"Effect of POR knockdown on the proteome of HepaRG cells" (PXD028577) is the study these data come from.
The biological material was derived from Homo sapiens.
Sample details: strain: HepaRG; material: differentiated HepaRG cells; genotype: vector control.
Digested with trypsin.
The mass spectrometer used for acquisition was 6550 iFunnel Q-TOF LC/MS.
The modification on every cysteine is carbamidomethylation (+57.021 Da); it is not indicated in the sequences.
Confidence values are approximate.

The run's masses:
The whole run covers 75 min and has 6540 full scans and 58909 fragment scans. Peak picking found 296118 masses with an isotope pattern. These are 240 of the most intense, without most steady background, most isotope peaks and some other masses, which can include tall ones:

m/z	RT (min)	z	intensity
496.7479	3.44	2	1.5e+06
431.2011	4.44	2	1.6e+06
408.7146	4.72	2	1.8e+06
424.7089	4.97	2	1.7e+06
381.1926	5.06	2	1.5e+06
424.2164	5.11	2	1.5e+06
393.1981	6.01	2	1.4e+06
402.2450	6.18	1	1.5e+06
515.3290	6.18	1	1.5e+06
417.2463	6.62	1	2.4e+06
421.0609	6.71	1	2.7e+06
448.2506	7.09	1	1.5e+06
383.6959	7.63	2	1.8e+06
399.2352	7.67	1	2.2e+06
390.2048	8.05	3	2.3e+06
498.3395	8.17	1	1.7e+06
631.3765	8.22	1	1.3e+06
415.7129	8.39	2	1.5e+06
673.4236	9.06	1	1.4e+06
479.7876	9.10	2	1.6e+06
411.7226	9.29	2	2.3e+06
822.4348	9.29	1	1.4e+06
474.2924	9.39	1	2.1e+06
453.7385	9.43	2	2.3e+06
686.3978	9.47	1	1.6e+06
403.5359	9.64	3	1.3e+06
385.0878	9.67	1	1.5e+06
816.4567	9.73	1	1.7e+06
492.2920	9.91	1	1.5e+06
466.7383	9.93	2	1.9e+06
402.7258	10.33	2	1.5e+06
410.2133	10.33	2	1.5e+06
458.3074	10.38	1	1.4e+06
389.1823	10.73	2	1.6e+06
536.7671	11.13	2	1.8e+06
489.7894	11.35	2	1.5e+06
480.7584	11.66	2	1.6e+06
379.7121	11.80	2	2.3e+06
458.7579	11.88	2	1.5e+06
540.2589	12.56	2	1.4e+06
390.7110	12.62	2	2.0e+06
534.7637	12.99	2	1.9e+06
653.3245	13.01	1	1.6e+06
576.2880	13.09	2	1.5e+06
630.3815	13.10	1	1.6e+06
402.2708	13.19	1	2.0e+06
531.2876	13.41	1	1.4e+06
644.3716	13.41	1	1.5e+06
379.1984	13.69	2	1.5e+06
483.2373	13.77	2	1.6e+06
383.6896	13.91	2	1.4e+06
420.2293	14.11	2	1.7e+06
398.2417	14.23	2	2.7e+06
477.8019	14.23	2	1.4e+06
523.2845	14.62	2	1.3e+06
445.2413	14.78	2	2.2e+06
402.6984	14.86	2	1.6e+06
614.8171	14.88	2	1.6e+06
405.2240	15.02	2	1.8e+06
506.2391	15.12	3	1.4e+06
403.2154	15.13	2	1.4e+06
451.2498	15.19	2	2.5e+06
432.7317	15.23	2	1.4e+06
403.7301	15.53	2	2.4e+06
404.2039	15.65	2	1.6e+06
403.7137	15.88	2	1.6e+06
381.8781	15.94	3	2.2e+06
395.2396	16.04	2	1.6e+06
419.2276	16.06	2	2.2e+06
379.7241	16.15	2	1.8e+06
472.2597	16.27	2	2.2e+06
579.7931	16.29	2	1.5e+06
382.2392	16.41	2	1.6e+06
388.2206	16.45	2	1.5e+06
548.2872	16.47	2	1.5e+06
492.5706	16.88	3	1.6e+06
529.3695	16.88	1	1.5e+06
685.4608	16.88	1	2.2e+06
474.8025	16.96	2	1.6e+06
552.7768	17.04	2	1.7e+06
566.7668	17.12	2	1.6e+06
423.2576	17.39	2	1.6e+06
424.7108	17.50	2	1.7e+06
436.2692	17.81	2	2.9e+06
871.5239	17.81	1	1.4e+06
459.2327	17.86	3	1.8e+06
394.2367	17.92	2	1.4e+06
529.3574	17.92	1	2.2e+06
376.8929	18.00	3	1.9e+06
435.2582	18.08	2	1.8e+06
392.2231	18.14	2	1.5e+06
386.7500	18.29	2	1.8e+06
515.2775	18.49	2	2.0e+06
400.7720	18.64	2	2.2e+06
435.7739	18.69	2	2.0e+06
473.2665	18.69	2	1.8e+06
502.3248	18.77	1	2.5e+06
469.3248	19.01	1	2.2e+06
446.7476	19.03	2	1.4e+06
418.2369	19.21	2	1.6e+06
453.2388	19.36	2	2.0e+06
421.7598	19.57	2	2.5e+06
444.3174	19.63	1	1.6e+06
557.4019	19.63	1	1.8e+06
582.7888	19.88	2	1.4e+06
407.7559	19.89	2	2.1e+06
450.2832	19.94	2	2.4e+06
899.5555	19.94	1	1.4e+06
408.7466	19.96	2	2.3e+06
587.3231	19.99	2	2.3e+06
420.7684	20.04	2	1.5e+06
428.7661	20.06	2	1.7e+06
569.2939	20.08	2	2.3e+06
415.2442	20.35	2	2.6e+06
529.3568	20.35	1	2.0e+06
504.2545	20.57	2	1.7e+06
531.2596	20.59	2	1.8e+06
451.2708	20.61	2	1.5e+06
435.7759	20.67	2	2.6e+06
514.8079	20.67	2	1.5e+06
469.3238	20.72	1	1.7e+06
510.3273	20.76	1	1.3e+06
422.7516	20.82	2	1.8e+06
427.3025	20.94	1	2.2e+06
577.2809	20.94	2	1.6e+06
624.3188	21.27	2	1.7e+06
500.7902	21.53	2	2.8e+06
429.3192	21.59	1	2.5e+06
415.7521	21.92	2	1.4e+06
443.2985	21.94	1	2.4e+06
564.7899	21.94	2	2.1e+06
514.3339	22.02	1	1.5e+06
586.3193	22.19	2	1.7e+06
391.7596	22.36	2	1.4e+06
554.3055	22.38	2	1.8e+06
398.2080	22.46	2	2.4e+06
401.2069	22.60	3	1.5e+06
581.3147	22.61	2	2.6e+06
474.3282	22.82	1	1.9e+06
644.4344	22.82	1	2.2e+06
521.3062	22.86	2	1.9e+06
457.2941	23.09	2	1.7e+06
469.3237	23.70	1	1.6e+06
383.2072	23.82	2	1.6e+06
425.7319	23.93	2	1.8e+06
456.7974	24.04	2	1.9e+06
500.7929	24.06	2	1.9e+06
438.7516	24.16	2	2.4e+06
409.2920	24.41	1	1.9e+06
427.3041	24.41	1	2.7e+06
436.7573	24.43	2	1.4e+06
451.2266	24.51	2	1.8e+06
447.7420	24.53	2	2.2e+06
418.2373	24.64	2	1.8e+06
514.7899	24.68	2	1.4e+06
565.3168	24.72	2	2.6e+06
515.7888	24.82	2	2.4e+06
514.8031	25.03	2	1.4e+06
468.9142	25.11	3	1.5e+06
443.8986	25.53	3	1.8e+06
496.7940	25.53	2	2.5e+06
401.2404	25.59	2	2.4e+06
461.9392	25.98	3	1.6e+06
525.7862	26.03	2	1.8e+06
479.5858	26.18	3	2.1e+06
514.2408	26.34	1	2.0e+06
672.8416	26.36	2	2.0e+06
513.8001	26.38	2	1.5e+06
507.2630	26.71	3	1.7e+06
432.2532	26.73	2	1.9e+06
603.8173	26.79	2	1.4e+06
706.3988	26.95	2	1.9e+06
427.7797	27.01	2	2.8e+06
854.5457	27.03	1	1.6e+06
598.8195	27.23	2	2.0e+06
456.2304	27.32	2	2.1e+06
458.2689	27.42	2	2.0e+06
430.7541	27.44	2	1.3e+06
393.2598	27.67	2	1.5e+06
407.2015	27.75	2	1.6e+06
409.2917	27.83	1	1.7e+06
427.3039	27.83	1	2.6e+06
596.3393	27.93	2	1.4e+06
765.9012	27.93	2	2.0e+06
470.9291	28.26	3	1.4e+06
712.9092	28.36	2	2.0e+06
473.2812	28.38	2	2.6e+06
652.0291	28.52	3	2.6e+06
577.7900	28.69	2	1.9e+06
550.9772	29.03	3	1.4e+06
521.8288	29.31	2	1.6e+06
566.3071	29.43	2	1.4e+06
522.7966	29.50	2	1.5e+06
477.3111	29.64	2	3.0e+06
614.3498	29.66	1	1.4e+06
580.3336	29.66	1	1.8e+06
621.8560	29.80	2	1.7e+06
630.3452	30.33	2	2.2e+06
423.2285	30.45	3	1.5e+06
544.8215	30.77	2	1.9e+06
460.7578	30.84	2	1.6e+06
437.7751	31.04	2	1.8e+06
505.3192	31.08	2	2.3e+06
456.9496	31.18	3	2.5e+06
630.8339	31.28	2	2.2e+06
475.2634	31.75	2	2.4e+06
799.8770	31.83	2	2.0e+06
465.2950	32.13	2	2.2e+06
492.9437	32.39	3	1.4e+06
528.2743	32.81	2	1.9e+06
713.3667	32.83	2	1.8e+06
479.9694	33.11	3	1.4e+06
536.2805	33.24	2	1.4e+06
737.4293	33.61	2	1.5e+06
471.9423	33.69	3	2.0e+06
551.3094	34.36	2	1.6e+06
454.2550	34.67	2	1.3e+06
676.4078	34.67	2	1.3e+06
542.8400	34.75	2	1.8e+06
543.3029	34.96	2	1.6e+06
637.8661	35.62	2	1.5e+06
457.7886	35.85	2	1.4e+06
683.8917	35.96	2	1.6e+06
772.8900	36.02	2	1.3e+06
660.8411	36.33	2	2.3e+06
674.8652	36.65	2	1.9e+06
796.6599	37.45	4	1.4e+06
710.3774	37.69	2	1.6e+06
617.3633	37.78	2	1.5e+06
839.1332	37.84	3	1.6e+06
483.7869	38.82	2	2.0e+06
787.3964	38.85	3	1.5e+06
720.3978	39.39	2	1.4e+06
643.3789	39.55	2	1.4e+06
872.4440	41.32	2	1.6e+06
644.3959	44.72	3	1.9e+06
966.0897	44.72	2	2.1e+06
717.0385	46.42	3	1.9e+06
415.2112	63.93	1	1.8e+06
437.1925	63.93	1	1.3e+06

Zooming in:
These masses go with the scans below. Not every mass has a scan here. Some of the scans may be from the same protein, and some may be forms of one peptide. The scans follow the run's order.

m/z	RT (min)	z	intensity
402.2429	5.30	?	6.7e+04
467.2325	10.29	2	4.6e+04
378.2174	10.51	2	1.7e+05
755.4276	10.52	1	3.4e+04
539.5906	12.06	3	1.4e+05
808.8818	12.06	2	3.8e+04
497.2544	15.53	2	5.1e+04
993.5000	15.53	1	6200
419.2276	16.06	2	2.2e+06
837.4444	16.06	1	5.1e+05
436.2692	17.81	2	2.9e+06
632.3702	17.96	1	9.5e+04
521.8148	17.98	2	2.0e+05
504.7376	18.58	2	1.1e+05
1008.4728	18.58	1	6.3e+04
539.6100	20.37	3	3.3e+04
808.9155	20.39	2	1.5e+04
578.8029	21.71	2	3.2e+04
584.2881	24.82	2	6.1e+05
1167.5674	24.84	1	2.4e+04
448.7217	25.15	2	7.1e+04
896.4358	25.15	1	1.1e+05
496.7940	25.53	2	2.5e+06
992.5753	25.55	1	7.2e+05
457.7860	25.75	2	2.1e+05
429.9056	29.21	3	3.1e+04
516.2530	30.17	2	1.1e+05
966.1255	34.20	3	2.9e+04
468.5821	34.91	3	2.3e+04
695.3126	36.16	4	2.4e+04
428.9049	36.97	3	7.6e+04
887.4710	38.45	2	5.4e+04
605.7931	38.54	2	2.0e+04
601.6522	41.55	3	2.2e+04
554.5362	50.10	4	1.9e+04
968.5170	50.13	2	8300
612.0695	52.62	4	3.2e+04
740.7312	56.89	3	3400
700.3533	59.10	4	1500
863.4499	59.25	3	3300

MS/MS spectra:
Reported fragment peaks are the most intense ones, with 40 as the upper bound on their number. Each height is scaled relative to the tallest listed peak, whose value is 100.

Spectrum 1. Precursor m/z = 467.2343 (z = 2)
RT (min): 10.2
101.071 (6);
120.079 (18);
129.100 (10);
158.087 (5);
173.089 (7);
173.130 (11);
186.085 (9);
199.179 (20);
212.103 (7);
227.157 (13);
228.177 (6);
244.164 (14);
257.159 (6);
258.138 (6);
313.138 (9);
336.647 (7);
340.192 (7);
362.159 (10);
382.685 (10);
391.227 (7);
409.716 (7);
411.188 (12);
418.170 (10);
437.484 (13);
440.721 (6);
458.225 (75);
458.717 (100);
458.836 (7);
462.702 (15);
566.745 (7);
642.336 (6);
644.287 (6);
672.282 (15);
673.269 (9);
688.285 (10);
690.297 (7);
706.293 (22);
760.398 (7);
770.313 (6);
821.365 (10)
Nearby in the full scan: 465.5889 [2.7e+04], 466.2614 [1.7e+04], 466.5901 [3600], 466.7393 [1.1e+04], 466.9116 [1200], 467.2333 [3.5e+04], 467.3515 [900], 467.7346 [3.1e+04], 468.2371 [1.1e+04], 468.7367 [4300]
Top hit: QGGHYFPK
Estimated probability: 0.90
From: Glycine amidinotransferase, mitochondrial (GATM, P50440)
Peak labels: 244.16 -> y2; 391.23 -> y3; 186.09 -> b2; 690.30 -> b6; 362.16 -> b4-H2O; 672.28 -> b6-H2O; 673.27 -> b6-NH3; 336.65 -> b6-H2O 2+; 770.31 -> b7-NH3; 101.07 -> a1; 458.23 -> prec-H2O 2+; 458.72 -> prec-NH3 2+; 120.08 -> imm. F

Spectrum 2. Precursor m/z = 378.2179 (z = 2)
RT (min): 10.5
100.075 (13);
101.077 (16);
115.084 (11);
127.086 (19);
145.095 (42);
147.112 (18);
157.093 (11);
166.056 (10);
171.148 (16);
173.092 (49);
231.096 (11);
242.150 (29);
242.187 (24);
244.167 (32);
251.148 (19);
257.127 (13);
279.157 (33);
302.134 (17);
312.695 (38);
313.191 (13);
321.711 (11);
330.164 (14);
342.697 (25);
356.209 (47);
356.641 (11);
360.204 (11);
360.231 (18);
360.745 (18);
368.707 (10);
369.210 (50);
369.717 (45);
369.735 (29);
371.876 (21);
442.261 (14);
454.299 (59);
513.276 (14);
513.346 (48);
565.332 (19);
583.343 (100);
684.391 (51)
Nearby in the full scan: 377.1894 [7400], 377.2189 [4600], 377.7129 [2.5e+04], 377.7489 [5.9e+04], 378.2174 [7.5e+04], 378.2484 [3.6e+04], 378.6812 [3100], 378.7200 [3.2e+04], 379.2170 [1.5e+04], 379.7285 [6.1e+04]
Top hit: ATEPLPK
Estimated probability: 0.90
From: Glycine amidinotransferase, mitochondrial (GATM, P50440)
Peak labels: 147.11 -> y1; 244.17 -> y2; 454.30 -> y4; 583.34 -> y5; 684.39 -> y6; 342.70 -> y6 2+; 173.09 -> b2; 302.13 -> b3; 565.33 -> y5-H2O; 145.10 -> a2; 369.21 -> prec-H2O 2+; 231.10 -> internal TE

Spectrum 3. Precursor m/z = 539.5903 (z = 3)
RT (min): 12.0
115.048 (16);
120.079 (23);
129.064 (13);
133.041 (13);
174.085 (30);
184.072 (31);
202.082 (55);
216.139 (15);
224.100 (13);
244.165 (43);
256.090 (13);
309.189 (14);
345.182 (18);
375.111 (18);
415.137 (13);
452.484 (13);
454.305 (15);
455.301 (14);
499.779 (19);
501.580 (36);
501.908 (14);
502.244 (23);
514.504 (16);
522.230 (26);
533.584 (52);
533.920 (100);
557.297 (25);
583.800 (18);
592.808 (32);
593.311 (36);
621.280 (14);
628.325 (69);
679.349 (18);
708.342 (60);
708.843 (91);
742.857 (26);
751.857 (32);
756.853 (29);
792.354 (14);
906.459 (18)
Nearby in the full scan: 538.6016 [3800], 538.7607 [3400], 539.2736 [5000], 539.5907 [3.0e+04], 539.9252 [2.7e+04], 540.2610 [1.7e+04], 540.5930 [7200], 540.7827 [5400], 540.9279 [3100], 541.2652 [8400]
Top hit: NSCAADDKATEPLPK
Estimated probability: 0.99
From: Glycine amidinotransferase, mitochondrial (GATM, P50440)
Peak labels: 244.17 -> y2; 454.31 -> y4; 499.78 -> y9 2+; 557.30 -> y10 2+; 592.81 -> y11 2+; 628.33 -> y12 2+; 708.34 -> y13 2+; 751.86 -> y14 2+; 202.08 -> b2; 583.80 -> y11-H2O 2+; 742.86 -> y14-H2O 2+; 184.07 -> b2-H2O; 415.14 -> b4-H2O; 174.09 -> a2; 533.58 -> prec-H2O 3+; 533.92 -> prec-NH3 3+; 593.31 -> y11 2+ isotope; 708.84 -> y13 2+ isotope

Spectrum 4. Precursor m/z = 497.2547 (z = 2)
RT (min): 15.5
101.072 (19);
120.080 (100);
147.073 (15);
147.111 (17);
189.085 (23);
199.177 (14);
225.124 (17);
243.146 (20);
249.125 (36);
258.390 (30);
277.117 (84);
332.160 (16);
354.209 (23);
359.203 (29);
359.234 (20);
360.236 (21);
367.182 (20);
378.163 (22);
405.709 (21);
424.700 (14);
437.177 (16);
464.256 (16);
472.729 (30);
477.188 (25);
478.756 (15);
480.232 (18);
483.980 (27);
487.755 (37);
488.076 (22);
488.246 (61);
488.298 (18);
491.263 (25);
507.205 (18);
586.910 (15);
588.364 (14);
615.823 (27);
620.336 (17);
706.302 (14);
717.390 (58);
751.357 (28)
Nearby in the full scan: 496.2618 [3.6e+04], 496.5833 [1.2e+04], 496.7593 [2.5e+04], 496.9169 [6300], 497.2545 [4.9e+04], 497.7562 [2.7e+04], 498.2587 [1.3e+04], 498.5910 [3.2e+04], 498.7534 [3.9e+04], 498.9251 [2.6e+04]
Top hit: FETEQALR
Estimated probability: 0.90
From: Keratin, type I cytoskeletal 19 (KRT19, P08727) (or a close relative)
Peak labels: 359.23 -> y3; 717.39 -> y6; 359.20 -> y6 2+; 277.12 -> b2; 378.16 -> b3; 507.21 -> b4; 706.30 -> b6; 249.13 -> a2; 488.25 -> prec-H2O 2+; 101.07 -> imm. Q; 120.08 -> imm. F

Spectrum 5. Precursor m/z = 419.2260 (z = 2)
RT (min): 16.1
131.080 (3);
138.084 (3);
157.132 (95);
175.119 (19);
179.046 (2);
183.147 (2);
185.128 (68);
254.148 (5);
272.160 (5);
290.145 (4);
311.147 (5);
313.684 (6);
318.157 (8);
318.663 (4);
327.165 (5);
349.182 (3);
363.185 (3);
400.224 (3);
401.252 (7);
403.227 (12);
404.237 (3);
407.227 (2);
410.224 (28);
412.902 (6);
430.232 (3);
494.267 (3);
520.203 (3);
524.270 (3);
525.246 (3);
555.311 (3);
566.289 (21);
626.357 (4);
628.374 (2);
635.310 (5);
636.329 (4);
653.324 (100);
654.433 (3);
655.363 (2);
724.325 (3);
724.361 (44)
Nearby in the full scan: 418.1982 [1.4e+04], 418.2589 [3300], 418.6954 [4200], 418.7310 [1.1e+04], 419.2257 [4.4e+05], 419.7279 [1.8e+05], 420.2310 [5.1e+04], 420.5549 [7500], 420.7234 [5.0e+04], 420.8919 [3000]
Top hit: LASYLDR
Estimated probability: 0.99
From: Keratin, type I cytoskeletal 18 (KRT18, P05783) (or a close relative)
Peak labels: 175.12 -> y1; 290.15 -> y2; 403.23 -> y3; 566.29 -> y4; 653.32 -> y5; 327.17 -> y5 2+; 724.36 -> y6; 185.13 -> b2; 272.16 -> b3; 635.31 -> y5-H2O; 318.16 -> y5-H2O 2+; 254.15 -> b3-H2O; 157.13 -> a2; 410.22 -> prec-H2O 2+

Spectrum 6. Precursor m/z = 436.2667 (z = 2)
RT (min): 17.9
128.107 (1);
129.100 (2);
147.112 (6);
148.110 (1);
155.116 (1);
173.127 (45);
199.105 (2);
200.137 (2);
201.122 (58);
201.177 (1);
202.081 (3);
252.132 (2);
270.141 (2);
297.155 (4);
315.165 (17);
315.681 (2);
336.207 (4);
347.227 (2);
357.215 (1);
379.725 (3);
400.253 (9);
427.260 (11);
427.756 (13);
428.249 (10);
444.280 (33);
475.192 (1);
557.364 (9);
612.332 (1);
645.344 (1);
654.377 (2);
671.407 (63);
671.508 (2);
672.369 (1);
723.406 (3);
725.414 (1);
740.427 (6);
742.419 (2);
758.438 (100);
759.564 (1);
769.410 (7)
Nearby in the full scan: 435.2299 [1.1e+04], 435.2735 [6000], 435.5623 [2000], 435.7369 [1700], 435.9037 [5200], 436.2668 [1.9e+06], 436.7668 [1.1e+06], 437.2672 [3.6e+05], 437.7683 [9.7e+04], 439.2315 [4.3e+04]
Top hit: ISNLPTVK
Estimated probability: 0.99
From: Glutathione S-transferase A1 (GSTA1, P08263) (or a close relative)
Peak labels: 147.11 -> y1; 347.23 -> y3; 444.28 -> y4; 557.36 -> y5; 671.41 -> y6; 336.21 -> y6 2+; 758.44 -> y7; 379.73 -> y7 2+; 201.12 -> b2; 315.17 -> b3; 428.25 -> b4; 725.41 -> b7; 654.38 -> y6-NH3; 740.43 -> y7-H2O; 297.16 -> b3-H2O; 173.13 -> a2; 400.25 -> a4; 427.26 -> prec-H2O 2+; 427.76 -> prec-NH3 2+; 199.11 -> internal PT; 202.08 -> internal SN

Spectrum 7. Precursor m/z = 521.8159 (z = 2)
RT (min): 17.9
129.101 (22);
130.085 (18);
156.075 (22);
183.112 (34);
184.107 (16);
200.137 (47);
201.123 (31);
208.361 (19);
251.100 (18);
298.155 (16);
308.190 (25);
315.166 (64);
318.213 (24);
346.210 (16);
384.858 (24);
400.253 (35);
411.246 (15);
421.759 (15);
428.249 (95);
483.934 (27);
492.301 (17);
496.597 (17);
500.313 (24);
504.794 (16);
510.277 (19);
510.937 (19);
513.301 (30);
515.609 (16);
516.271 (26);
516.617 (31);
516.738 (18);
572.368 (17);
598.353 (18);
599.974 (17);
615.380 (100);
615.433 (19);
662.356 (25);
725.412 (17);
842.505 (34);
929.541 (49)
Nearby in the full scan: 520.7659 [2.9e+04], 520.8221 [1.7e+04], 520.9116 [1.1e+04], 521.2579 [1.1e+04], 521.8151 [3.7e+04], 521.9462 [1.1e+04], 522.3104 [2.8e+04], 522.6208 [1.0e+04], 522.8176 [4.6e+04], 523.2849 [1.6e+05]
Compared with scan 6, the neutral mass is about 171.10 Da heavier. Shared peaks include that scan's b2, b3, b4 and b7. Shifted by that mass, divided by the ion's charge: scan 6's y1 to 318.21 (y2 here), y4 to 615.38 (y5 here), y6 to 842.51 (y7 here), y6 2+ to 421.76 (y7 2+ here), y7 to 929.54 (y8 here).
Top hit: ISNLPTVK(carb)K
Estimated probability: 0.80
Next best: ISNLPTVKK(carb) (0.10)
Too few site-determining ions to place the modification firmly.
From: Glutathione S-transferase A1 (GSTA1, P08263) (or a close relative)
Peak labels for the leading candidate: 318.21 -> y2; 615.38 -> y5; 308.19 -> y5 2+; 842.51 -> y7; 421.76 -> y7 2+; 929.54 -> y8; 201.12 -> b2; 315.17 -> b3; 428.25 -> b4; 725.41 -> b7; 129.10 -> y1-H2O; 130.09 -> y1-NH3; 400.25 -> y3-NH3; 500.31 -> y4-H2O; 598.35 -> y5-NH3; 183.11 -> b2-H2O; 513.30 -> prec-NH3 2+

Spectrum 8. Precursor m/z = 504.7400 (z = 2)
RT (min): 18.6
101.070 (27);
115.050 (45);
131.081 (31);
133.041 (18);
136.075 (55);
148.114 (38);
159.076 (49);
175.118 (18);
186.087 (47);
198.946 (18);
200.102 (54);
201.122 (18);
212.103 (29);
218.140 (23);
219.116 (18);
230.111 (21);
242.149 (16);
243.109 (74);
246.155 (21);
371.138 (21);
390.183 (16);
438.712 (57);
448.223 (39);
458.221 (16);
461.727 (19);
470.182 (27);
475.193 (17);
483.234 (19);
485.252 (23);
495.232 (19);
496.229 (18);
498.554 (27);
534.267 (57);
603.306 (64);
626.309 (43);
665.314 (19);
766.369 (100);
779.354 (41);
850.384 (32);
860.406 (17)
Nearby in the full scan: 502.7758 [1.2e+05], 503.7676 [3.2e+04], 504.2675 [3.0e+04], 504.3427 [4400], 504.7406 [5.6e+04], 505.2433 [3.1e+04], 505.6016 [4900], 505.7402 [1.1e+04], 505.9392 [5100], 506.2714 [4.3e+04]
Top hit: (carb)-AQYDELAR
Estimated probability: 0.85
Next best: something unlisted (0.15)
From: Keratin, type I cytoskeletal 18 (KRT18, P05783) (or a close relative)
Peak labels: 175.12 -> y1; 246.16 -> y2; 603.31 -> y5; 766.37 -> y6; 115.05 -> b1; 243.11 -> b2; 438.71 -> y7-H2O 2+; 496.23 -> prec-NH3 2+; 101.07 -> imm. Q; 136.08 -> imm. Y

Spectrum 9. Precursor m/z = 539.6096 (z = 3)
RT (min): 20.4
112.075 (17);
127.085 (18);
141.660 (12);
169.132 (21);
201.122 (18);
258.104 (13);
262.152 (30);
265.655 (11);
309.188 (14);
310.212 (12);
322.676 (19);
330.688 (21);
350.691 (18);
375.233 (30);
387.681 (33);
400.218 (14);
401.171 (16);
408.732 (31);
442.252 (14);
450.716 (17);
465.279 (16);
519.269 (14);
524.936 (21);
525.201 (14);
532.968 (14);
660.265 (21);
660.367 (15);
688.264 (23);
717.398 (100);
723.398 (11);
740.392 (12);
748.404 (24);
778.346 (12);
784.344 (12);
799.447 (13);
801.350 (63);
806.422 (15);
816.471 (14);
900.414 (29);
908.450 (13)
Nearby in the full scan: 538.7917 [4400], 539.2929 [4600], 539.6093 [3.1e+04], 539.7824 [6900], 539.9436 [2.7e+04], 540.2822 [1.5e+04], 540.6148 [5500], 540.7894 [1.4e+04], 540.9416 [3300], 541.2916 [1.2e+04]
Top hit: SHGQDYLVGNK(carb)LSR
Estimated probability: 0.90
From: Glutathione S-transferase A1 (GSTA1, P08263) (or a close relative)
Peak labels: 262.15 -> y2; 375.23 -> y3; 660.37 -> y5; 330.69 -> y5 2+; 717.40 -> y6; 816.47 -> y7; 408.73 -> y7 2+; 465.28 -> y8 2+; 525.20 -> b5; 688.26 -> b6; 801.35 -> b7; 900.41 -> b8; 450.72 -> b8 2+; 350.69 -> y6-NH3 2+; 799.45 -> y7-NH3; 400.22 -> y7-NH3 2+; 201.12 -> internal LS

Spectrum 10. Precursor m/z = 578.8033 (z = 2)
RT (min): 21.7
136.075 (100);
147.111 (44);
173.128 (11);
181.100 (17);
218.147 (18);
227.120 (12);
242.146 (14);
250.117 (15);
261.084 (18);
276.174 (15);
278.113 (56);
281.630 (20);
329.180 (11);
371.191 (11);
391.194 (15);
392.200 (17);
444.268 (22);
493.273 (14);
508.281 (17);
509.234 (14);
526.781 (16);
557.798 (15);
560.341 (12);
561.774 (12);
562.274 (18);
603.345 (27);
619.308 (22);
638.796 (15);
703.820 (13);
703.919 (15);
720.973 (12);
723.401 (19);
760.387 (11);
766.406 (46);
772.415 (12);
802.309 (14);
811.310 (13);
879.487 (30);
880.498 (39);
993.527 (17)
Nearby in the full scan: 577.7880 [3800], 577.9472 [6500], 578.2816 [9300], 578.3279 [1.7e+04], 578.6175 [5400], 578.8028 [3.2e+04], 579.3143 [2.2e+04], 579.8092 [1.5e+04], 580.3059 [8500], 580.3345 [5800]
Top hit: YNLYGK(carb)DIK
Estimated probability: 0.70
Next best: YNLYGKDIK(carb) (0.15)
Too few site-determining ions to place the modification firmly.
From: Glutathione S-transferase A1 (GSTA1, P08263) (or a close relative)
Peak labels for the leading candidate: 147.11 -> y1; 603.35 -> y5; 766.41 -> y6; 879.49 -> y7; 993.53 -> y8; 278.11 -> b2; 391.19 -> b3; 261.08 -> b2-NH3; 250.12 -> a2; 136.08 -> imm. Y

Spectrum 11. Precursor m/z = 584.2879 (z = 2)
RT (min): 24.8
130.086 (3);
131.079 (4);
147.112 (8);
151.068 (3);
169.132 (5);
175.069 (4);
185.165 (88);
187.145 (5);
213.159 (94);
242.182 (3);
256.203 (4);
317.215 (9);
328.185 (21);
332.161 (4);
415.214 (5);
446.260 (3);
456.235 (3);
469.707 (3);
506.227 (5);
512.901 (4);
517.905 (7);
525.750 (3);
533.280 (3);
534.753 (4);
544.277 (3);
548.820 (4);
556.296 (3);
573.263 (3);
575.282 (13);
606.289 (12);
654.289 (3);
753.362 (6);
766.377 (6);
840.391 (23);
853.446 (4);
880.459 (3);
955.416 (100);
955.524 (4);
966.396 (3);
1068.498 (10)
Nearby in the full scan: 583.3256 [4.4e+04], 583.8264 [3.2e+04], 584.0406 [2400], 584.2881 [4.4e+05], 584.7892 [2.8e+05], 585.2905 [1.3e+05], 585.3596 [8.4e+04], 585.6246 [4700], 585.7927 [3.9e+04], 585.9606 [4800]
Top hit: VLDSFCEGLK
Estimated probability: 0.99
From: Hemoglobin fetal subunit beta (P02081, Bos taurus) (or a close relative), a common contaminant
Peak labels: 147.11 -> y1; 317.22 -> y3; 446.26 -> y4; 606.29 -> y5; 753.36 -> y6; 840.39 -> y7; 955.42 -> y8; 1068.50 -> y9; 534.75 -> y9 2+; 213.16 -> b2; 328.19 -> b3; 415.21 -> b4; 130.09 -> y1-NH3; 525.75 -> y9-H2O 2+; 544.28 -> b5-H2O; 185.17 -> a2; 575.28 -> prec-H2O 2+

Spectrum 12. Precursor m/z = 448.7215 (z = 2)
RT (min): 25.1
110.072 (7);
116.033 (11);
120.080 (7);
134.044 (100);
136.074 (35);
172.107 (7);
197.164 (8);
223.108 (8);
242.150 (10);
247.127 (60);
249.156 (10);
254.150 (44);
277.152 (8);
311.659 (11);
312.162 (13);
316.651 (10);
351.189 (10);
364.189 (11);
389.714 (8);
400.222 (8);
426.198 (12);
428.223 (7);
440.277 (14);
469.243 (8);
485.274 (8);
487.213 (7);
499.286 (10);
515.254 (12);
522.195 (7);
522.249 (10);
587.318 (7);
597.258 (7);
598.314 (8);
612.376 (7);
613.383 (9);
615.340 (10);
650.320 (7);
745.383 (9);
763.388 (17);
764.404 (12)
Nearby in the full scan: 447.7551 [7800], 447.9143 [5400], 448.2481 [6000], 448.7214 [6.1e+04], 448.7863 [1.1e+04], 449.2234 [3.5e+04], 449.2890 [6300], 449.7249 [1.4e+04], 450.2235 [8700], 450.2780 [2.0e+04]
Top hit: GTLQSYLD
Estimated probability: 0.90
From: Glycine amidinotransferase, mitochondrial (GATM, P50440)
Peak labels: 134.04 -> y1; 247.13 -> y2; 400.22 -> b4; 650.32 -> b6; 763.39 -> b7; 116.03 -> y1-H2O; 254.15 -> b3-H2O; 469.24 -> b5-H2O; 745.38 -> b7-H2O; 242.15 -> internal LQ; 277.15 -> internal YL; 136.07 -> imm. Y

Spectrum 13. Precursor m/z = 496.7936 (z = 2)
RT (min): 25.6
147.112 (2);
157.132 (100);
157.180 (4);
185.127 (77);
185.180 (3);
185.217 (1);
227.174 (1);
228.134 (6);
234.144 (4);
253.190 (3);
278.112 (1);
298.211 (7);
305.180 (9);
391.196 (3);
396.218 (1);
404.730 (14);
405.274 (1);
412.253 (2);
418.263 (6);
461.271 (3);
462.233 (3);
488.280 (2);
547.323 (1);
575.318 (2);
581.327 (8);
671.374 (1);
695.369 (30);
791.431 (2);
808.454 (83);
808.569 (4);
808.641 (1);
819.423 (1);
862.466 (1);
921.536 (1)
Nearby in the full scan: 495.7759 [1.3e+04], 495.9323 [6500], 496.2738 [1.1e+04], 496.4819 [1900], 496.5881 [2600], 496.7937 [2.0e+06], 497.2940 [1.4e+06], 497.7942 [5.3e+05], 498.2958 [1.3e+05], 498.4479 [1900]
Top hit: AILNYIASK
Estimated probability: 0.99
From: Glutathione S-transferase A1 (GSTA1, P08263) (or a close relative)
Peak labels: 147.11 -> y1; 234.14 -> y2; 305.18 -> y3; 418.26 -> y4; 581.33 -> y5; 695.37 -> y6; 808.45 -> y7; 404.73 -> y7 2+; 921.54 -> y8; 461.27 -> y8 2+; 185.13 -> b2; 298.21 -> b3; 412.25 -> b4; 575.32 -> b5; 791.43 -> y7-NH3; 396.22 -> y7-NH3 2+; 671.37 -> b6-NH3; 157.13 -> a2; 547.32 -> a5; 488.28 -> prec-NH3 2+; 227.17 -> internal IL; 228.13 -> internal LN; 278.11 -> internal NY; 391.20 -> internal LNY; 462.23 -> internal NYIA

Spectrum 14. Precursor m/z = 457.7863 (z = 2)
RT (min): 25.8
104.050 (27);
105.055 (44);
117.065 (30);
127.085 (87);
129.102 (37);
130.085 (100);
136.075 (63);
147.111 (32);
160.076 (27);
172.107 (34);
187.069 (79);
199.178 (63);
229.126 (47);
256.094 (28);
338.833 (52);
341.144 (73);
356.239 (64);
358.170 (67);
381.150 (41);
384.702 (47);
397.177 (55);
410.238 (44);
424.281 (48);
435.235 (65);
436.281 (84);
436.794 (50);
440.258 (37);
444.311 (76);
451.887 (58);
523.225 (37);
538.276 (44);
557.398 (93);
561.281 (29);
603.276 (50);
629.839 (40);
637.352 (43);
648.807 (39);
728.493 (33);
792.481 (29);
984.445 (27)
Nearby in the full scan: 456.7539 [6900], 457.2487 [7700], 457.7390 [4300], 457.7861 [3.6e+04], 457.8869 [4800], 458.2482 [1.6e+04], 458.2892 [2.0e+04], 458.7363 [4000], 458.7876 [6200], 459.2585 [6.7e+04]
Top hit: DAK(carb)LALIK
Estimated probability: 0.45
Next best: DAK(carb)IALIK (0.45)
Leucine and isoleucine cannot be told apart here.
From: Glutathione S-transferase A1 (GSTA1, P08263) (or a close relative)
Peak labels for the leading candidate: 147.11 -> y1; 444.31 -> y4; 557.40 -> y5; 728.49 -> y6; 187.07 -> b2; 358.17 -> b3; 129.10 -> y1-H2O; 130.09 -> y1-NH3; 356.24 -> y6-NH3 2+; 341.14 -> b3-NH3; 637.35 -> b6-H2O

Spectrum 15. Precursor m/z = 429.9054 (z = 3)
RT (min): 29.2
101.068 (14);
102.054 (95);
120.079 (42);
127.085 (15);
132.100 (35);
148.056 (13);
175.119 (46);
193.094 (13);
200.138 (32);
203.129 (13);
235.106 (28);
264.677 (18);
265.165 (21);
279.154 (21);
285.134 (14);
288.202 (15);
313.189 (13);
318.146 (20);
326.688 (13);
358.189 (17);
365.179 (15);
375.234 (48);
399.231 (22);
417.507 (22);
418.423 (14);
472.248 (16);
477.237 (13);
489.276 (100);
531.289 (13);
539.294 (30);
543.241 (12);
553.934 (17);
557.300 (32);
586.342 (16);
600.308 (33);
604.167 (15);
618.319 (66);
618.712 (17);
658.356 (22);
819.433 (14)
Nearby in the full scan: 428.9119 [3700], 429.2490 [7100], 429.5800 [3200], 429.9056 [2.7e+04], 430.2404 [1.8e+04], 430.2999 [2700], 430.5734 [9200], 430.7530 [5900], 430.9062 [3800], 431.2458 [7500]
Top hit: (carb)-NLKASLENSLR
Estimated probability: 0.80
Next best: NLK(carb)ASLENSLR (0.10)
Too few site-determining ions to place the modification firmly.
From: Keratin, type I cytoskeletal 18 (KRT18, P05783) (or a close relative)
Peak labels for the leading candidate: 175.12 -> y1; 288.20 -> y2; 375.23 -> y3; 489.28 -> y4; 618.32 -> y5; 399.23 -> b3; 557.30 -> b5; 279.15 -> b5 2+; 472.25 -> y4-NH3; 600.31 -> y5-H2O; 539.29 -> b5-H2O; 326.69 -> b6-H2O 2+; 200.14 -> internal KA; 102.05 -> imm. E

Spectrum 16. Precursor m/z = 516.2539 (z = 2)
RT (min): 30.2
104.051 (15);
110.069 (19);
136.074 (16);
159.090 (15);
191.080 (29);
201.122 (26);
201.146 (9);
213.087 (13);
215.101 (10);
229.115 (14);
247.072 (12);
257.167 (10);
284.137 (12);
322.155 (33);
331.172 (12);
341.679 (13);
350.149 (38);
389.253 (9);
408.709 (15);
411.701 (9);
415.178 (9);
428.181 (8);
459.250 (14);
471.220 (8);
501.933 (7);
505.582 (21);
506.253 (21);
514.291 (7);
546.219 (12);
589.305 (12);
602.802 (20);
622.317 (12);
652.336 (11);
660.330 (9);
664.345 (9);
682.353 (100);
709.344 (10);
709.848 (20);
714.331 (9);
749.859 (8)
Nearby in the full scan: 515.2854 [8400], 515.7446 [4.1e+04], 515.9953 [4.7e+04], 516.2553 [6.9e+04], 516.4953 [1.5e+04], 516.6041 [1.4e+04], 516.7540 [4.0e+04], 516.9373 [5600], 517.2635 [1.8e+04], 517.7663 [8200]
Top hit: YWPFYQK
Estimated probability: 0.45
Next best: something unlisted (0.55)
From: Glycine amidinotransferase, mitochondrial (GATM, P50440), if the peptide is right
Peak labels: 682.35 -> y5; 341.68 -> y5 2+; 350.15 -> b2; 322.16 -> a2; 136.07 -> imm. Y; 159.09 -> imm. W

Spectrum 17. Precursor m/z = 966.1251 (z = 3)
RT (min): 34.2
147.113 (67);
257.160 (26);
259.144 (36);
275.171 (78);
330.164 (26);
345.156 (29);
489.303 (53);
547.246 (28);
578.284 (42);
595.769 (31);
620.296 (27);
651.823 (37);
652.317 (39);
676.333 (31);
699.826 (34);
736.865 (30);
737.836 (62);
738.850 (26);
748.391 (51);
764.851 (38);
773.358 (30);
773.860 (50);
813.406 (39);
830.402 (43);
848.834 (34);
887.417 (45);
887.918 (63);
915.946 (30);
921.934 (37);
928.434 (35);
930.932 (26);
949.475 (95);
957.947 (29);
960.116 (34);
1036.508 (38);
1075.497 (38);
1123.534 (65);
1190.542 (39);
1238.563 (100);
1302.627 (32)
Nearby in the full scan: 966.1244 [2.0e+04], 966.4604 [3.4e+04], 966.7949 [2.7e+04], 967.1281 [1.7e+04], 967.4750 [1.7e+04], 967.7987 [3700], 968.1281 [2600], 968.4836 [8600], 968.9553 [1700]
Top hit: RLLEDGEDFNLGDALDSSNSMQTIQK
Estimated probability: 0.99
From: Keratin, type I cytoskeletal 18 (KRT18, P05783) (or a close relative)
Peak labels: 147.11 -> y1; 275.17 -> y2; 489.30 -> y4; 748.39 -> y6; 949.48 -> y8; 1036.51 -> y9; 1123.53 -> y10; 1238.56 -> y11; 676.33 -> y12 2+; 813.41 -> b7; 928.43 -> b8; 1075.50 -> b9; 1302.63 -> b11; 651.82 -> b11 2+; 737.84 -> b13 2+; 773.36 -> b14 2+; 887.42 -> b16 2+; 930.93 -> b17 2+; 257.16 -> y2-H2O; 764.85 -> b14-NH3 2+; 921.93 -> b17-H2O 2+; 960.12 -> prec-H2O 3+; 773.86 -> b14 2+ isotope; 887.92 -> b16 2+ isotope

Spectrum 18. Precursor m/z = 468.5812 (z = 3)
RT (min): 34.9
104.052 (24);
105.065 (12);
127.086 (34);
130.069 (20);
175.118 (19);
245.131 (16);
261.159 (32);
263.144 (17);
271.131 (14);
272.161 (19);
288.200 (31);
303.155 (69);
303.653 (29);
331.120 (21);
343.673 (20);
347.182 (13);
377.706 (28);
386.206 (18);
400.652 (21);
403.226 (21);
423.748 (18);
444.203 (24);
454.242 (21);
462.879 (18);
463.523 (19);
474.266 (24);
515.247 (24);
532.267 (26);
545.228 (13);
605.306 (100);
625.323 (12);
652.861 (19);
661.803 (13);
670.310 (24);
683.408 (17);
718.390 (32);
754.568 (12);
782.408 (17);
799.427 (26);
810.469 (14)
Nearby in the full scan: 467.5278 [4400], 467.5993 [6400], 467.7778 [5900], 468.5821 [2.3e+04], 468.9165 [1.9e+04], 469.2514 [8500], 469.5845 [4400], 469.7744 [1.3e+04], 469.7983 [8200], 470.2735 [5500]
Top hit: SQDLAK(carb)IMADIR
Estimated probability: 0.75
Next best: (carb)-SQDLAKIMADIR (0.15)
Too few site-determining ions to place the modification firmly.
From: Keratin, type I cytoskeletal 18 (KRT18, P05783) (or a close relative)
Peak labels for the leading candidate: 175.12 -> y1; 288.20 -> y2; 403.23 -> y3; 474.27 -> y4; 605.31 -> y5; 303.16 -> y5 2+; 718.39 -> y6; 331.12 -> b3; 444.20 -> b4; 515.25 -> b5; 343.67 -> b6 2+; 799.43 -> b7; 386.21 -> y3-NH3; 782.41 -> b7-NH3; 245.13 -> internal IM; 104.05 -> imm. M

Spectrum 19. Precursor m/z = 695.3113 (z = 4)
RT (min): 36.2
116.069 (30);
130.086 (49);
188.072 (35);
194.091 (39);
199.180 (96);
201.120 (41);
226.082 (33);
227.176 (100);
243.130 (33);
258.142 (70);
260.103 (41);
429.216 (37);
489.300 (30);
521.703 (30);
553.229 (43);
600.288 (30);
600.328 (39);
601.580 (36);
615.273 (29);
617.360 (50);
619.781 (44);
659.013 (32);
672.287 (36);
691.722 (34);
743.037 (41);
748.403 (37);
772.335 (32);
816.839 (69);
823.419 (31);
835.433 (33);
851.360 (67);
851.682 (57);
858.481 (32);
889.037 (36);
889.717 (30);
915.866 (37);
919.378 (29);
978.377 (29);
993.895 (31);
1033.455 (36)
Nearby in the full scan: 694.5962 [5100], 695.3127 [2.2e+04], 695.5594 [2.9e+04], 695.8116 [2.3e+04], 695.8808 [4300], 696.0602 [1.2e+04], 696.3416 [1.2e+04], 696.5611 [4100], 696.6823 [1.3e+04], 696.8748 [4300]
Top hit: LLEDGEDFNLGDALDSSNSMQTIQK with a potassium ion in place of a proton (+37.956 Da) (unlocalised)
Estimated probability: 0.40
Next best: something unlisted (0.60)
From: Keratin, type I cytoskeletal 18 (KRT18, P05783) (or a close relative), if the peptide is right
Peak labels: 489.30 -> y4; 617.36 -> y5; 748.40 -> y6; 835.43 -> y7; 619.78 -> y11 2+; 816.84 -> y15 2+; 227.18 -> b2; 772.34 -> b7; 1033.46 -> b9; 130.09 -> y1-NH3; 258.14 -> y2-NH3; 600.33 -> y5-NH3; 199.18 -> a2

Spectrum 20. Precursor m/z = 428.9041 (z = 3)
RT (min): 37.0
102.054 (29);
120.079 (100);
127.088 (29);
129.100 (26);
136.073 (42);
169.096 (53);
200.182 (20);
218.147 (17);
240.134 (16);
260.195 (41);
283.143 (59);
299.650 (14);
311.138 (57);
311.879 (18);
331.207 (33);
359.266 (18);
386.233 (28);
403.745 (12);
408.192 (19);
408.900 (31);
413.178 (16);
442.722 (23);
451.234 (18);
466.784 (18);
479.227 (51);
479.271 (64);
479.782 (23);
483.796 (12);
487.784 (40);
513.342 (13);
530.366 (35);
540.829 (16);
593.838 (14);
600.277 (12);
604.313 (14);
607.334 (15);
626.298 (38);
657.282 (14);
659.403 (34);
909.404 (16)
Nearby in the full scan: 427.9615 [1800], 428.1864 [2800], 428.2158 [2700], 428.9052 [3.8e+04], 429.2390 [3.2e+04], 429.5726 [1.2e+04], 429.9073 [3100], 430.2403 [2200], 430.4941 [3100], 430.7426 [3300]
Top hit: YFPAFEK(carb)VLK
Estimated probability: 0.90
From: Glutathione S-transferase A1 (GSTA1, P08263) (or a close relative)
Peak labels: 260.20 -> y2; 359.27 -> y3; 530.37 -> y4; 659.40 -> y5; 403.75 -> y6 2+; 487.78 -> y8 2+; 311.14 -> b2; 408.19 -> b3; 479.23 -> b4; 626.30 -> b5; 513.34 -> y4-NH3; 479.27 -> y8-NH3 2+; 909.40 -> b7-NH3; 283.14 -> a2; 451.23 -> a4; 169.10 -> internal PA; 102.05 -> imm. E; 120.08 -> imm. F; 136.07 -> imm. Y

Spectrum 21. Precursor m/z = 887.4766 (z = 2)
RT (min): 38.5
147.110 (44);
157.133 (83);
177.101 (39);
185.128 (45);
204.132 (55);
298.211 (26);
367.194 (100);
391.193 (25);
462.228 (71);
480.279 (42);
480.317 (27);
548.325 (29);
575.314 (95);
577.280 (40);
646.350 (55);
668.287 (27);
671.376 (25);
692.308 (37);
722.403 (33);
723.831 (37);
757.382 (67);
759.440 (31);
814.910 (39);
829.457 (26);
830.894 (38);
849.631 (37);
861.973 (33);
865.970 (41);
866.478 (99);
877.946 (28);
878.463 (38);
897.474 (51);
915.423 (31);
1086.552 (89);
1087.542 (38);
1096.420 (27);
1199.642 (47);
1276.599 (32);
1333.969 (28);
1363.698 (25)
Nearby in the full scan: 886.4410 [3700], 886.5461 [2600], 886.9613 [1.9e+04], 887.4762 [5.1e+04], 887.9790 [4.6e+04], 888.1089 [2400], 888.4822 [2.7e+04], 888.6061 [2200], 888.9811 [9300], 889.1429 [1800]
Compared with scan 13, the neutral mass is about 781.37 Da heavier. Recurring here: that scan's b2, b3, b5 and y1. Shifted by that mass: that scan's y3 to 1086.55 (y9 here), y4 to 1199.64 (y10 here).
Top hit: AILNYIASK(carb)YNLYGK
Estimated probability: 0.90
From: Glutathione S-transferase A1 (GSTA1, P08263) (or a close relative)
Peak labels: 147.11 -> y1; 204.13 -> y2; 367.19 -> y3; 480.28 -> y4; 757.38 -> y6; 1086.55 -> y9; 1199.64 -> y10; 185.13 -> b2; 298.21 -> b3; 575.31 -> b5; 759.44 -> b7; 671.38 -> b6-NH3; 157.13 -> a2; 878.46 -> prec-H2O 2+; 391.19 -> internal LNY; 462.23 -> internal NYIA

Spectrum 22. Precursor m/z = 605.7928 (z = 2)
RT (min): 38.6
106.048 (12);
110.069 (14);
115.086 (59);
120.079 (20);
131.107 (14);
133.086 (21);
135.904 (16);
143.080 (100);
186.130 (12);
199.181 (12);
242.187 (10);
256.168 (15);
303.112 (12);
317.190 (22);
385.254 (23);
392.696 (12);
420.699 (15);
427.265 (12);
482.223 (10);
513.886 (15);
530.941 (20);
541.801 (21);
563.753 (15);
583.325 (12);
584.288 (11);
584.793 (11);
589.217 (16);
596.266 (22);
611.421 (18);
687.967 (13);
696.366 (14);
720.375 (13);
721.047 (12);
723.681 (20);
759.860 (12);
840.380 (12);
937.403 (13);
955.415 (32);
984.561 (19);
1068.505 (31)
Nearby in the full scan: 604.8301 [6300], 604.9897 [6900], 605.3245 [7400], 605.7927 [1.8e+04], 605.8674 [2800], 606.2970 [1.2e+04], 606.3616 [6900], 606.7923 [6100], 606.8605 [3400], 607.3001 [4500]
Top hit: unidentified

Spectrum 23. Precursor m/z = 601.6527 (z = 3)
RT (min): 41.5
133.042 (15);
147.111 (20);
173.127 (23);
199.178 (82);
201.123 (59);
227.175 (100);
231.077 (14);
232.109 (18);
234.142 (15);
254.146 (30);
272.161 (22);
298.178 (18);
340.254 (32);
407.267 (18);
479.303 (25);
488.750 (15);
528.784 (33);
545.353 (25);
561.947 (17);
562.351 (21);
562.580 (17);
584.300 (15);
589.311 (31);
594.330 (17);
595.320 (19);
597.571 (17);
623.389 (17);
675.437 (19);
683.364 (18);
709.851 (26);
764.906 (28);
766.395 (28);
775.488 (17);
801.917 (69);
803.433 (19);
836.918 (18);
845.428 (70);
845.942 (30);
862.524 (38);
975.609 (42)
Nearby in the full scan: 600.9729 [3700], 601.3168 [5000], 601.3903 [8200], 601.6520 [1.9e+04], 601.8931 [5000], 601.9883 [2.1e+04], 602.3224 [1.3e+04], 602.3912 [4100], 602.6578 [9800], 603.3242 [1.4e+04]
Top hit: LSALDNLLNHSSMFLK
Estimated probability: 0.90
From: Hypoxia up-regulated protein 1 (HYOU1, Q9Y4L1)
Peak labels: 147.11 -> y1; 407.27 -> y3; 595.32 -> y10 2+; 709.85 -> y12 2+; 766.40 -> y13 2+; 801.92 -> y14 2+; 845.43 -> y15 2+; 201.12 -> b2; 272.16 -> b3; 836.92 -> y15-NH3 2+; 254.15 -> b3-H2O; 173.13 -> a2

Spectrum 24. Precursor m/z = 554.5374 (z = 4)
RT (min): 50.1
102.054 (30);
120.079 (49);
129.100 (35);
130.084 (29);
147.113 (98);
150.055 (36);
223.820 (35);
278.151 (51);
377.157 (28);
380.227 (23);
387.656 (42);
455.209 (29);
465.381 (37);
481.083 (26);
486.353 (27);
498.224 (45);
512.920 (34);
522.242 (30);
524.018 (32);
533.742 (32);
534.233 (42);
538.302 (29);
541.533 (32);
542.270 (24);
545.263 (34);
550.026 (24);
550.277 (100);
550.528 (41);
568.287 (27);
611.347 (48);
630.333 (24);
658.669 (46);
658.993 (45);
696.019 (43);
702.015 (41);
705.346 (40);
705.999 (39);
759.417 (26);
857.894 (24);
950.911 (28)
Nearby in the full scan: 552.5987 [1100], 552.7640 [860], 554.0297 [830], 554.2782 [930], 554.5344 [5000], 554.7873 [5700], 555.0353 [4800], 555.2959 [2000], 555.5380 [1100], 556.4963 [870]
Top hit: LQLETEIEALKEELLFMK and a potassium ion in place of a proton (+37.956 Da), position not fixed by the fragments
Estimated probability: 0.40
Next best: something unlisted (0.60)
From: Keratin, type I cytoskeletal 18 (KRT18, P05783) (or a close relative), if the peptide is right
Peak labels: 147.11 -> y1; 278.15 -> y2; 538.30 -> y4; 611.35 -> y10 2+; 658.67 -> y16 3+; 522.24 -> b4; 130.08 -> y1-NH3; 550.03 -> prec-H2O 4+; 550.28 -> prec-NH3 4+; 102.05 -> imm. E; 120.08 -> imm. F; 550.53 -> prec-NH3 4+ isotope

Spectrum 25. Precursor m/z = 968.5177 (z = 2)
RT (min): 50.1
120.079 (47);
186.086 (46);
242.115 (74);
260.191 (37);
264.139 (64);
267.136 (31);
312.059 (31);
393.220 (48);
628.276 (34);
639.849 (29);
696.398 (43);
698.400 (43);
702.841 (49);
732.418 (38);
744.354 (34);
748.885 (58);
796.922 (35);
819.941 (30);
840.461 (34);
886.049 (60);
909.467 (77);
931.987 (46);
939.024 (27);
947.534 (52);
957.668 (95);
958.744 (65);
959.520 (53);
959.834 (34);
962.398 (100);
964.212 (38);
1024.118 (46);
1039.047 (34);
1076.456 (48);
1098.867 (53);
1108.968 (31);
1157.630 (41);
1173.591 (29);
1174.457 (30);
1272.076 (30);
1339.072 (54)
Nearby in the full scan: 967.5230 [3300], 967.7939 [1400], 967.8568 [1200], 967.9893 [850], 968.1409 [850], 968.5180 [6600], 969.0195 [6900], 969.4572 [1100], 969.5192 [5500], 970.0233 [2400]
Top hit: LETEIEALKEELLFMK
Estimated probability: 0.40
Next best: something unlisted (0.60)
From: Keratin, type I cytoskeletal 18 (KRT18, P05783) (or a close relative), if the peptide is right
Peak labels: 909.47 -> y7; 732.42 -> y12 2+; 796.92 -> y13 2+; 959.52 -> prec-H2O 2+; 120.08 -> imm. F

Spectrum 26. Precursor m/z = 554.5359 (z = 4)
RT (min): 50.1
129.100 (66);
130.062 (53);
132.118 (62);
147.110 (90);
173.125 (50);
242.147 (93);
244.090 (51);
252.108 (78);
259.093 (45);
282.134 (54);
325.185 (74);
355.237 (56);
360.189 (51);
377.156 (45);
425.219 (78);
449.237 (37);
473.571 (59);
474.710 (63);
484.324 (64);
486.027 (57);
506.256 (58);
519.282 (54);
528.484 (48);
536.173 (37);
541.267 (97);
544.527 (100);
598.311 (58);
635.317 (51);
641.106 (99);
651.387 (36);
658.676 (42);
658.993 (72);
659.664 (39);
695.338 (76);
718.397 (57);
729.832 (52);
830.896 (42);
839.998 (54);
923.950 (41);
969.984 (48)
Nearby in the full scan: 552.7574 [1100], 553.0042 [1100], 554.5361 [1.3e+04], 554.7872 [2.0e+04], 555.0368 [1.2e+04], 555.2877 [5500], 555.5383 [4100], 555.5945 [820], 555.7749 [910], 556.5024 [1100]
Top hit: LQLETEIEALKEELLFMK plus a calcium ion in place of two protons (+37.947 Da), site not determined
Estimated probability: 0.40
Next best: something unlisted (0.60)
From: Keratin, type I cytoskeletal 18 (KRT18, P05783) (or a close relative), if the peptide is right
Peak labels: 147.11 -> y1; 425.22 -> y3; 651.39 -> y5; 519.28 -> y8 2+; 658.68 -> y16 3+; 242.15 -> b2; 355.24 -> b3; 129.10 -> y1-H2O; 830.90 -> b14-NH3 2+

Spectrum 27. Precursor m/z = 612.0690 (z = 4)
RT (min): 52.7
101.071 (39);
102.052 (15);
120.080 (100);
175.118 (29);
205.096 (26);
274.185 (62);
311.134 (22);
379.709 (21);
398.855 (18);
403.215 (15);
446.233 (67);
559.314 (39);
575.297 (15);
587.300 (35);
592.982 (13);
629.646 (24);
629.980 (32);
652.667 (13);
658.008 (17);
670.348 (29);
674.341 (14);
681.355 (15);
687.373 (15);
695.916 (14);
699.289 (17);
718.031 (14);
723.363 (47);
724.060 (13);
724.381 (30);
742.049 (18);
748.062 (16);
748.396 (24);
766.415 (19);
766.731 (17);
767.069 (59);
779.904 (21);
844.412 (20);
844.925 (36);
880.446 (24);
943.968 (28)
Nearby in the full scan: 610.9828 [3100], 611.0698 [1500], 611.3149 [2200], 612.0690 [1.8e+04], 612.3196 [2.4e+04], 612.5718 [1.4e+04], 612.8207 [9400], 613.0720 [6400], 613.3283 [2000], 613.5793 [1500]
Top hit: unidentified

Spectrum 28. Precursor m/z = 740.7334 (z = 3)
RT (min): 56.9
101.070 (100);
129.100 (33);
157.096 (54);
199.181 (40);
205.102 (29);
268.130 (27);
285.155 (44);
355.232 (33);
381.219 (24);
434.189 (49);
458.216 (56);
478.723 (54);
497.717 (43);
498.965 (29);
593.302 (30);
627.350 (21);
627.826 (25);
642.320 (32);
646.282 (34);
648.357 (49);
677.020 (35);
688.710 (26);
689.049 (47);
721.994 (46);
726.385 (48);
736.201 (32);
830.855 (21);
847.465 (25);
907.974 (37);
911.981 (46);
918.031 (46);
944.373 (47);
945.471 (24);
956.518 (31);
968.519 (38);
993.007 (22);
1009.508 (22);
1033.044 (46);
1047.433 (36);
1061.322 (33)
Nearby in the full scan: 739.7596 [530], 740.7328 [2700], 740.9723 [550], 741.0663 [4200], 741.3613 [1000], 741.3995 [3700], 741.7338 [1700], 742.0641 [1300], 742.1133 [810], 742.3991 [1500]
Top hit: (carb)-LQLETEIEALKEELLFMK
Estimated probability: 0.30
Next best: something unlisted (0.70)
From: Keratin, type I cytoskeletal 18 (KRT18, P05783) (or a close relative), if the peptide is right
Peak labels: 847.47 -> y14 2+; 911.98 -> y15 2+; 968.52 -> y16 2+; 157.10 -> b1; 285.16 -> b2; 268.13 -> b2-NH3; 381.22 -> b3-NH3; 101.07 -> imm. Q

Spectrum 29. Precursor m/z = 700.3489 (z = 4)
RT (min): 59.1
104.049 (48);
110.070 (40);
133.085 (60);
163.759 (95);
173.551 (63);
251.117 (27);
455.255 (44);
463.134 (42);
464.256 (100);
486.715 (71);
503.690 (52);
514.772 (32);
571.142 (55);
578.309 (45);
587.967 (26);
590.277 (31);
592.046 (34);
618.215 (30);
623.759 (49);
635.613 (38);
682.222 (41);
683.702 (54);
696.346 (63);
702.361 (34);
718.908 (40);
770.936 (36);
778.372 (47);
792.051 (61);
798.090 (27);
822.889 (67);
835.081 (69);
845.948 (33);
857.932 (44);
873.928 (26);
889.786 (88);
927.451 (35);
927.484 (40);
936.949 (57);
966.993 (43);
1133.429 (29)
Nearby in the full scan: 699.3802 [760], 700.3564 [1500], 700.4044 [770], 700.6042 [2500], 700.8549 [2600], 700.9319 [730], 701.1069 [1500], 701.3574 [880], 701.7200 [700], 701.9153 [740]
Top hit: none found

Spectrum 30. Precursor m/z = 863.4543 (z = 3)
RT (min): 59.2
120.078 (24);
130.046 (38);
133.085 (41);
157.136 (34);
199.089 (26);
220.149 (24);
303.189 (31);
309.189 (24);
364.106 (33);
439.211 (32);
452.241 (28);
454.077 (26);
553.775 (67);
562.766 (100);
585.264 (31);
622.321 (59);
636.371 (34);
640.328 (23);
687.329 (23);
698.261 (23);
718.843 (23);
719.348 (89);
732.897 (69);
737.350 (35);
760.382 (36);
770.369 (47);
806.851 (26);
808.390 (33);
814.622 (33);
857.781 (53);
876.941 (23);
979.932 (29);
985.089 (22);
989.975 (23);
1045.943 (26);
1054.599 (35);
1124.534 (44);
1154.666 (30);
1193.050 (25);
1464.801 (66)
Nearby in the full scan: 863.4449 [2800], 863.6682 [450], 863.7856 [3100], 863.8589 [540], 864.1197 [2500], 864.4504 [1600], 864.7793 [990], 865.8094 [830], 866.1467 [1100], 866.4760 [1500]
Top hit: (carb)-GIHSAIDASQTPDVVFASILAAFSK
Estimated probability: 0.30
Next best: something unlisted (0.70)
From: Adenylate kinase 2, mitochondrial (AK2, P54819), if the peptide is right
Peak labels: 452.24 -> y4; 636.37 -> y6; 1054.60 -> y10; 1464.80 -> y14; 732.90 -> y14 2+; 622.32 -> b6; 737.35 -> b7; 808.39 -> b8; 1124.53 -> b11; 562.77 -> b11 2+; 876.94 -> b17 2+; 719.35 -> b7-H2O; 439.21 -> b9-H2O 2+; 553.78 -> b11-H2O 2+; 857.78 -> prec-NH3 3+; 120.08 -> imm. F

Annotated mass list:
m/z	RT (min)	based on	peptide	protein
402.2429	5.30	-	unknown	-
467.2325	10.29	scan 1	QGGHYFPK	GATM
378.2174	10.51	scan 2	ATEPLPK	GATM
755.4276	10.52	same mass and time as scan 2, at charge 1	ATEPLPK	GATM
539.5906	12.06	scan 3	NSCAADDKATEPLPK	GATM
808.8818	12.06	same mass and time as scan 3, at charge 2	NSCAADDKATEPLPK	GATM
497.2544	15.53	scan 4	FETEQALR	KRT19 (or a close relative)
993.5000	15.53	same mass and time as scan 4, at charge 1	FETEQALR	KRT19 (or a close relative)
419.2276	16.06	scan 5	LASYLDR	KRT18 (or a close relative)
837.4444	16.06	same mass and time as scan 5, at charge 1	LASYLDR	KRT18 (or a close relative)
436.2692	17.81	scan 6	ISNLPTVK	GSTA1 (or a close relative)
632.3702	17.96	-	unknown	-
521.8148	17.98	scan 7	ISNLPTVK(carb)K (site uncertain)	GSTA1 (or a close relative)
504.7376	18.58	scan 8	(carb)-AQYDELAR	KRT18 (or a close relative)
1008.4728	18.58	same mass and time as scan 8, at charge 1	(carb)-AQYDELAR	KRT18 (or a close relative)
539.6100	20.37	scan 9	SHGQDYLVGNK(carb)LSR	GSTA1 (or a close relative)
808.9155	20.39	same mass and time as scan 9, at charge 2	SHGQDYLVGNK(carb)LSR	GSTA1 (or a close relative)
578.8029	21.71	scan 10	YNLYGK(carb)DIK (site uncertain)	GSTA1 (or a close relative)
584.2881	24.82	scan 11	VLDSFCEGLK	Hemoglobin fetal subunit beta (P02081) of Bos taurus (or a close relative), a contaminant
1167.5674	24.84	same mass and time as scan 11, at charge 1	VLDSFCEGLK	Hemoglobin fetal subunit beta (P02081) of Bos taurus (or a close relative), a contaminant
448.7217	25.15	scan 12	GTLQSYLD	GATM
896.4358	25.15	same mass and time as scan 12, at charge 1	GTLQSYLD	GATM
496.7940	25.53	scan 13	AILNYIASK	GSTA1 (or a close relative)
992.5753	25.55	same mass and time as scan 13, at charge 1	AILNYIASK	GSTA1 (or a close relative)
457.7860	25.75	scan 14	DAK(carb)LALIK (I or L uncertain)	GSTA1 (or a close relative)
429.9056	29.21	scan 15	(carb)-NLKASLENSLR (site uncertain)	KRT18 (or a close relative)
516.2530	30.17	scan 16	YWPFYQK (only a guess)	GATM, if the peptide is right
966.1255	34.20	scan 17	RLLEDGEDFNLGDALDSSNSMQTIQK	KRT18 (or a close relative)
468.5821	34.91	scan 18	SQDLAK(carb)IMADIR (site uncertain)	KRT18 (or a close relative)
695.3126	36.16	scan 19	LLEDGEDFNLGDALDSSNSMQTIQK with a potassium ion in place of a proton (+37.956 Da); the site is not settled (only a guess)	KRT18 (or a close relative), if the peptide is right
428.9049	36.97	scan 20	YFPAFEK(carb)VLK	GSTA1 (or a close relative)
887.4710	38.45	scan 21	AILNYIASK(carb)YNLYGK	GSTA1 (or a close relative)
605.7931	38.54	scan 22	unknown	-
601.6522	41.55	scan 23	LSALDNLLNHSSMFLK	HYOU1
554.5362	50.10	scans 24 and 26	LQLETEIEALKEELLFMK and a calcium ion in place of two protons (+37.947 Da), position not fixed by the fragments (only a guess)	KRT18 (or a close relative), if the peptide is right
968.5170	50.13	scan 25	LETEIEALKEELLFMK (only a guess)	KRT18 (or a close relative), if the peptide is right
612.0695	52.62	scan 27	unknown	-
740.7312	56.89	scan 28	(carb)-LQLETEIEALKEELLFMK (only a guess)	KRT18 (or a close relative), if the peptide is right
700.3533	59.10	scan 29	unknown	-
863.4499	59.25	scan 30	(carb)-GIHSAIDASQTPDVVFASILAAFSK (only a guess)	AK2, if the peptide is right

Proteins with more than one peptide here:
- Scans 1, 2, 3 and 12: 4 peptides of Glycine amidinotransferase, mitochondrial (GATM, P50440). These scans cover residues 48-62, 110-117 and 416-423 of its 423 residues. Scan 16 may belong here too.
- Scans 5, 8, 15, 17 and 18: 5 peptides of Keratin, type I cytoskeletal 18 (KRT18, P05783). These scans cover residues 91-97, 242-261, 315-325 and 382-407 of its 430 residues. Scans 19, 24, 25, 26 and 28 may belong here too.
- Scans 6, 7, 9, 10, 13, 14, 20 and 21: 8 peptides of Glutathione S-transferase A1 (GSTA1, P08263). These scans cover residues 70-87, 118-125, 132-155 and 188-196 of its 222 residues. Each could also come from a close relative.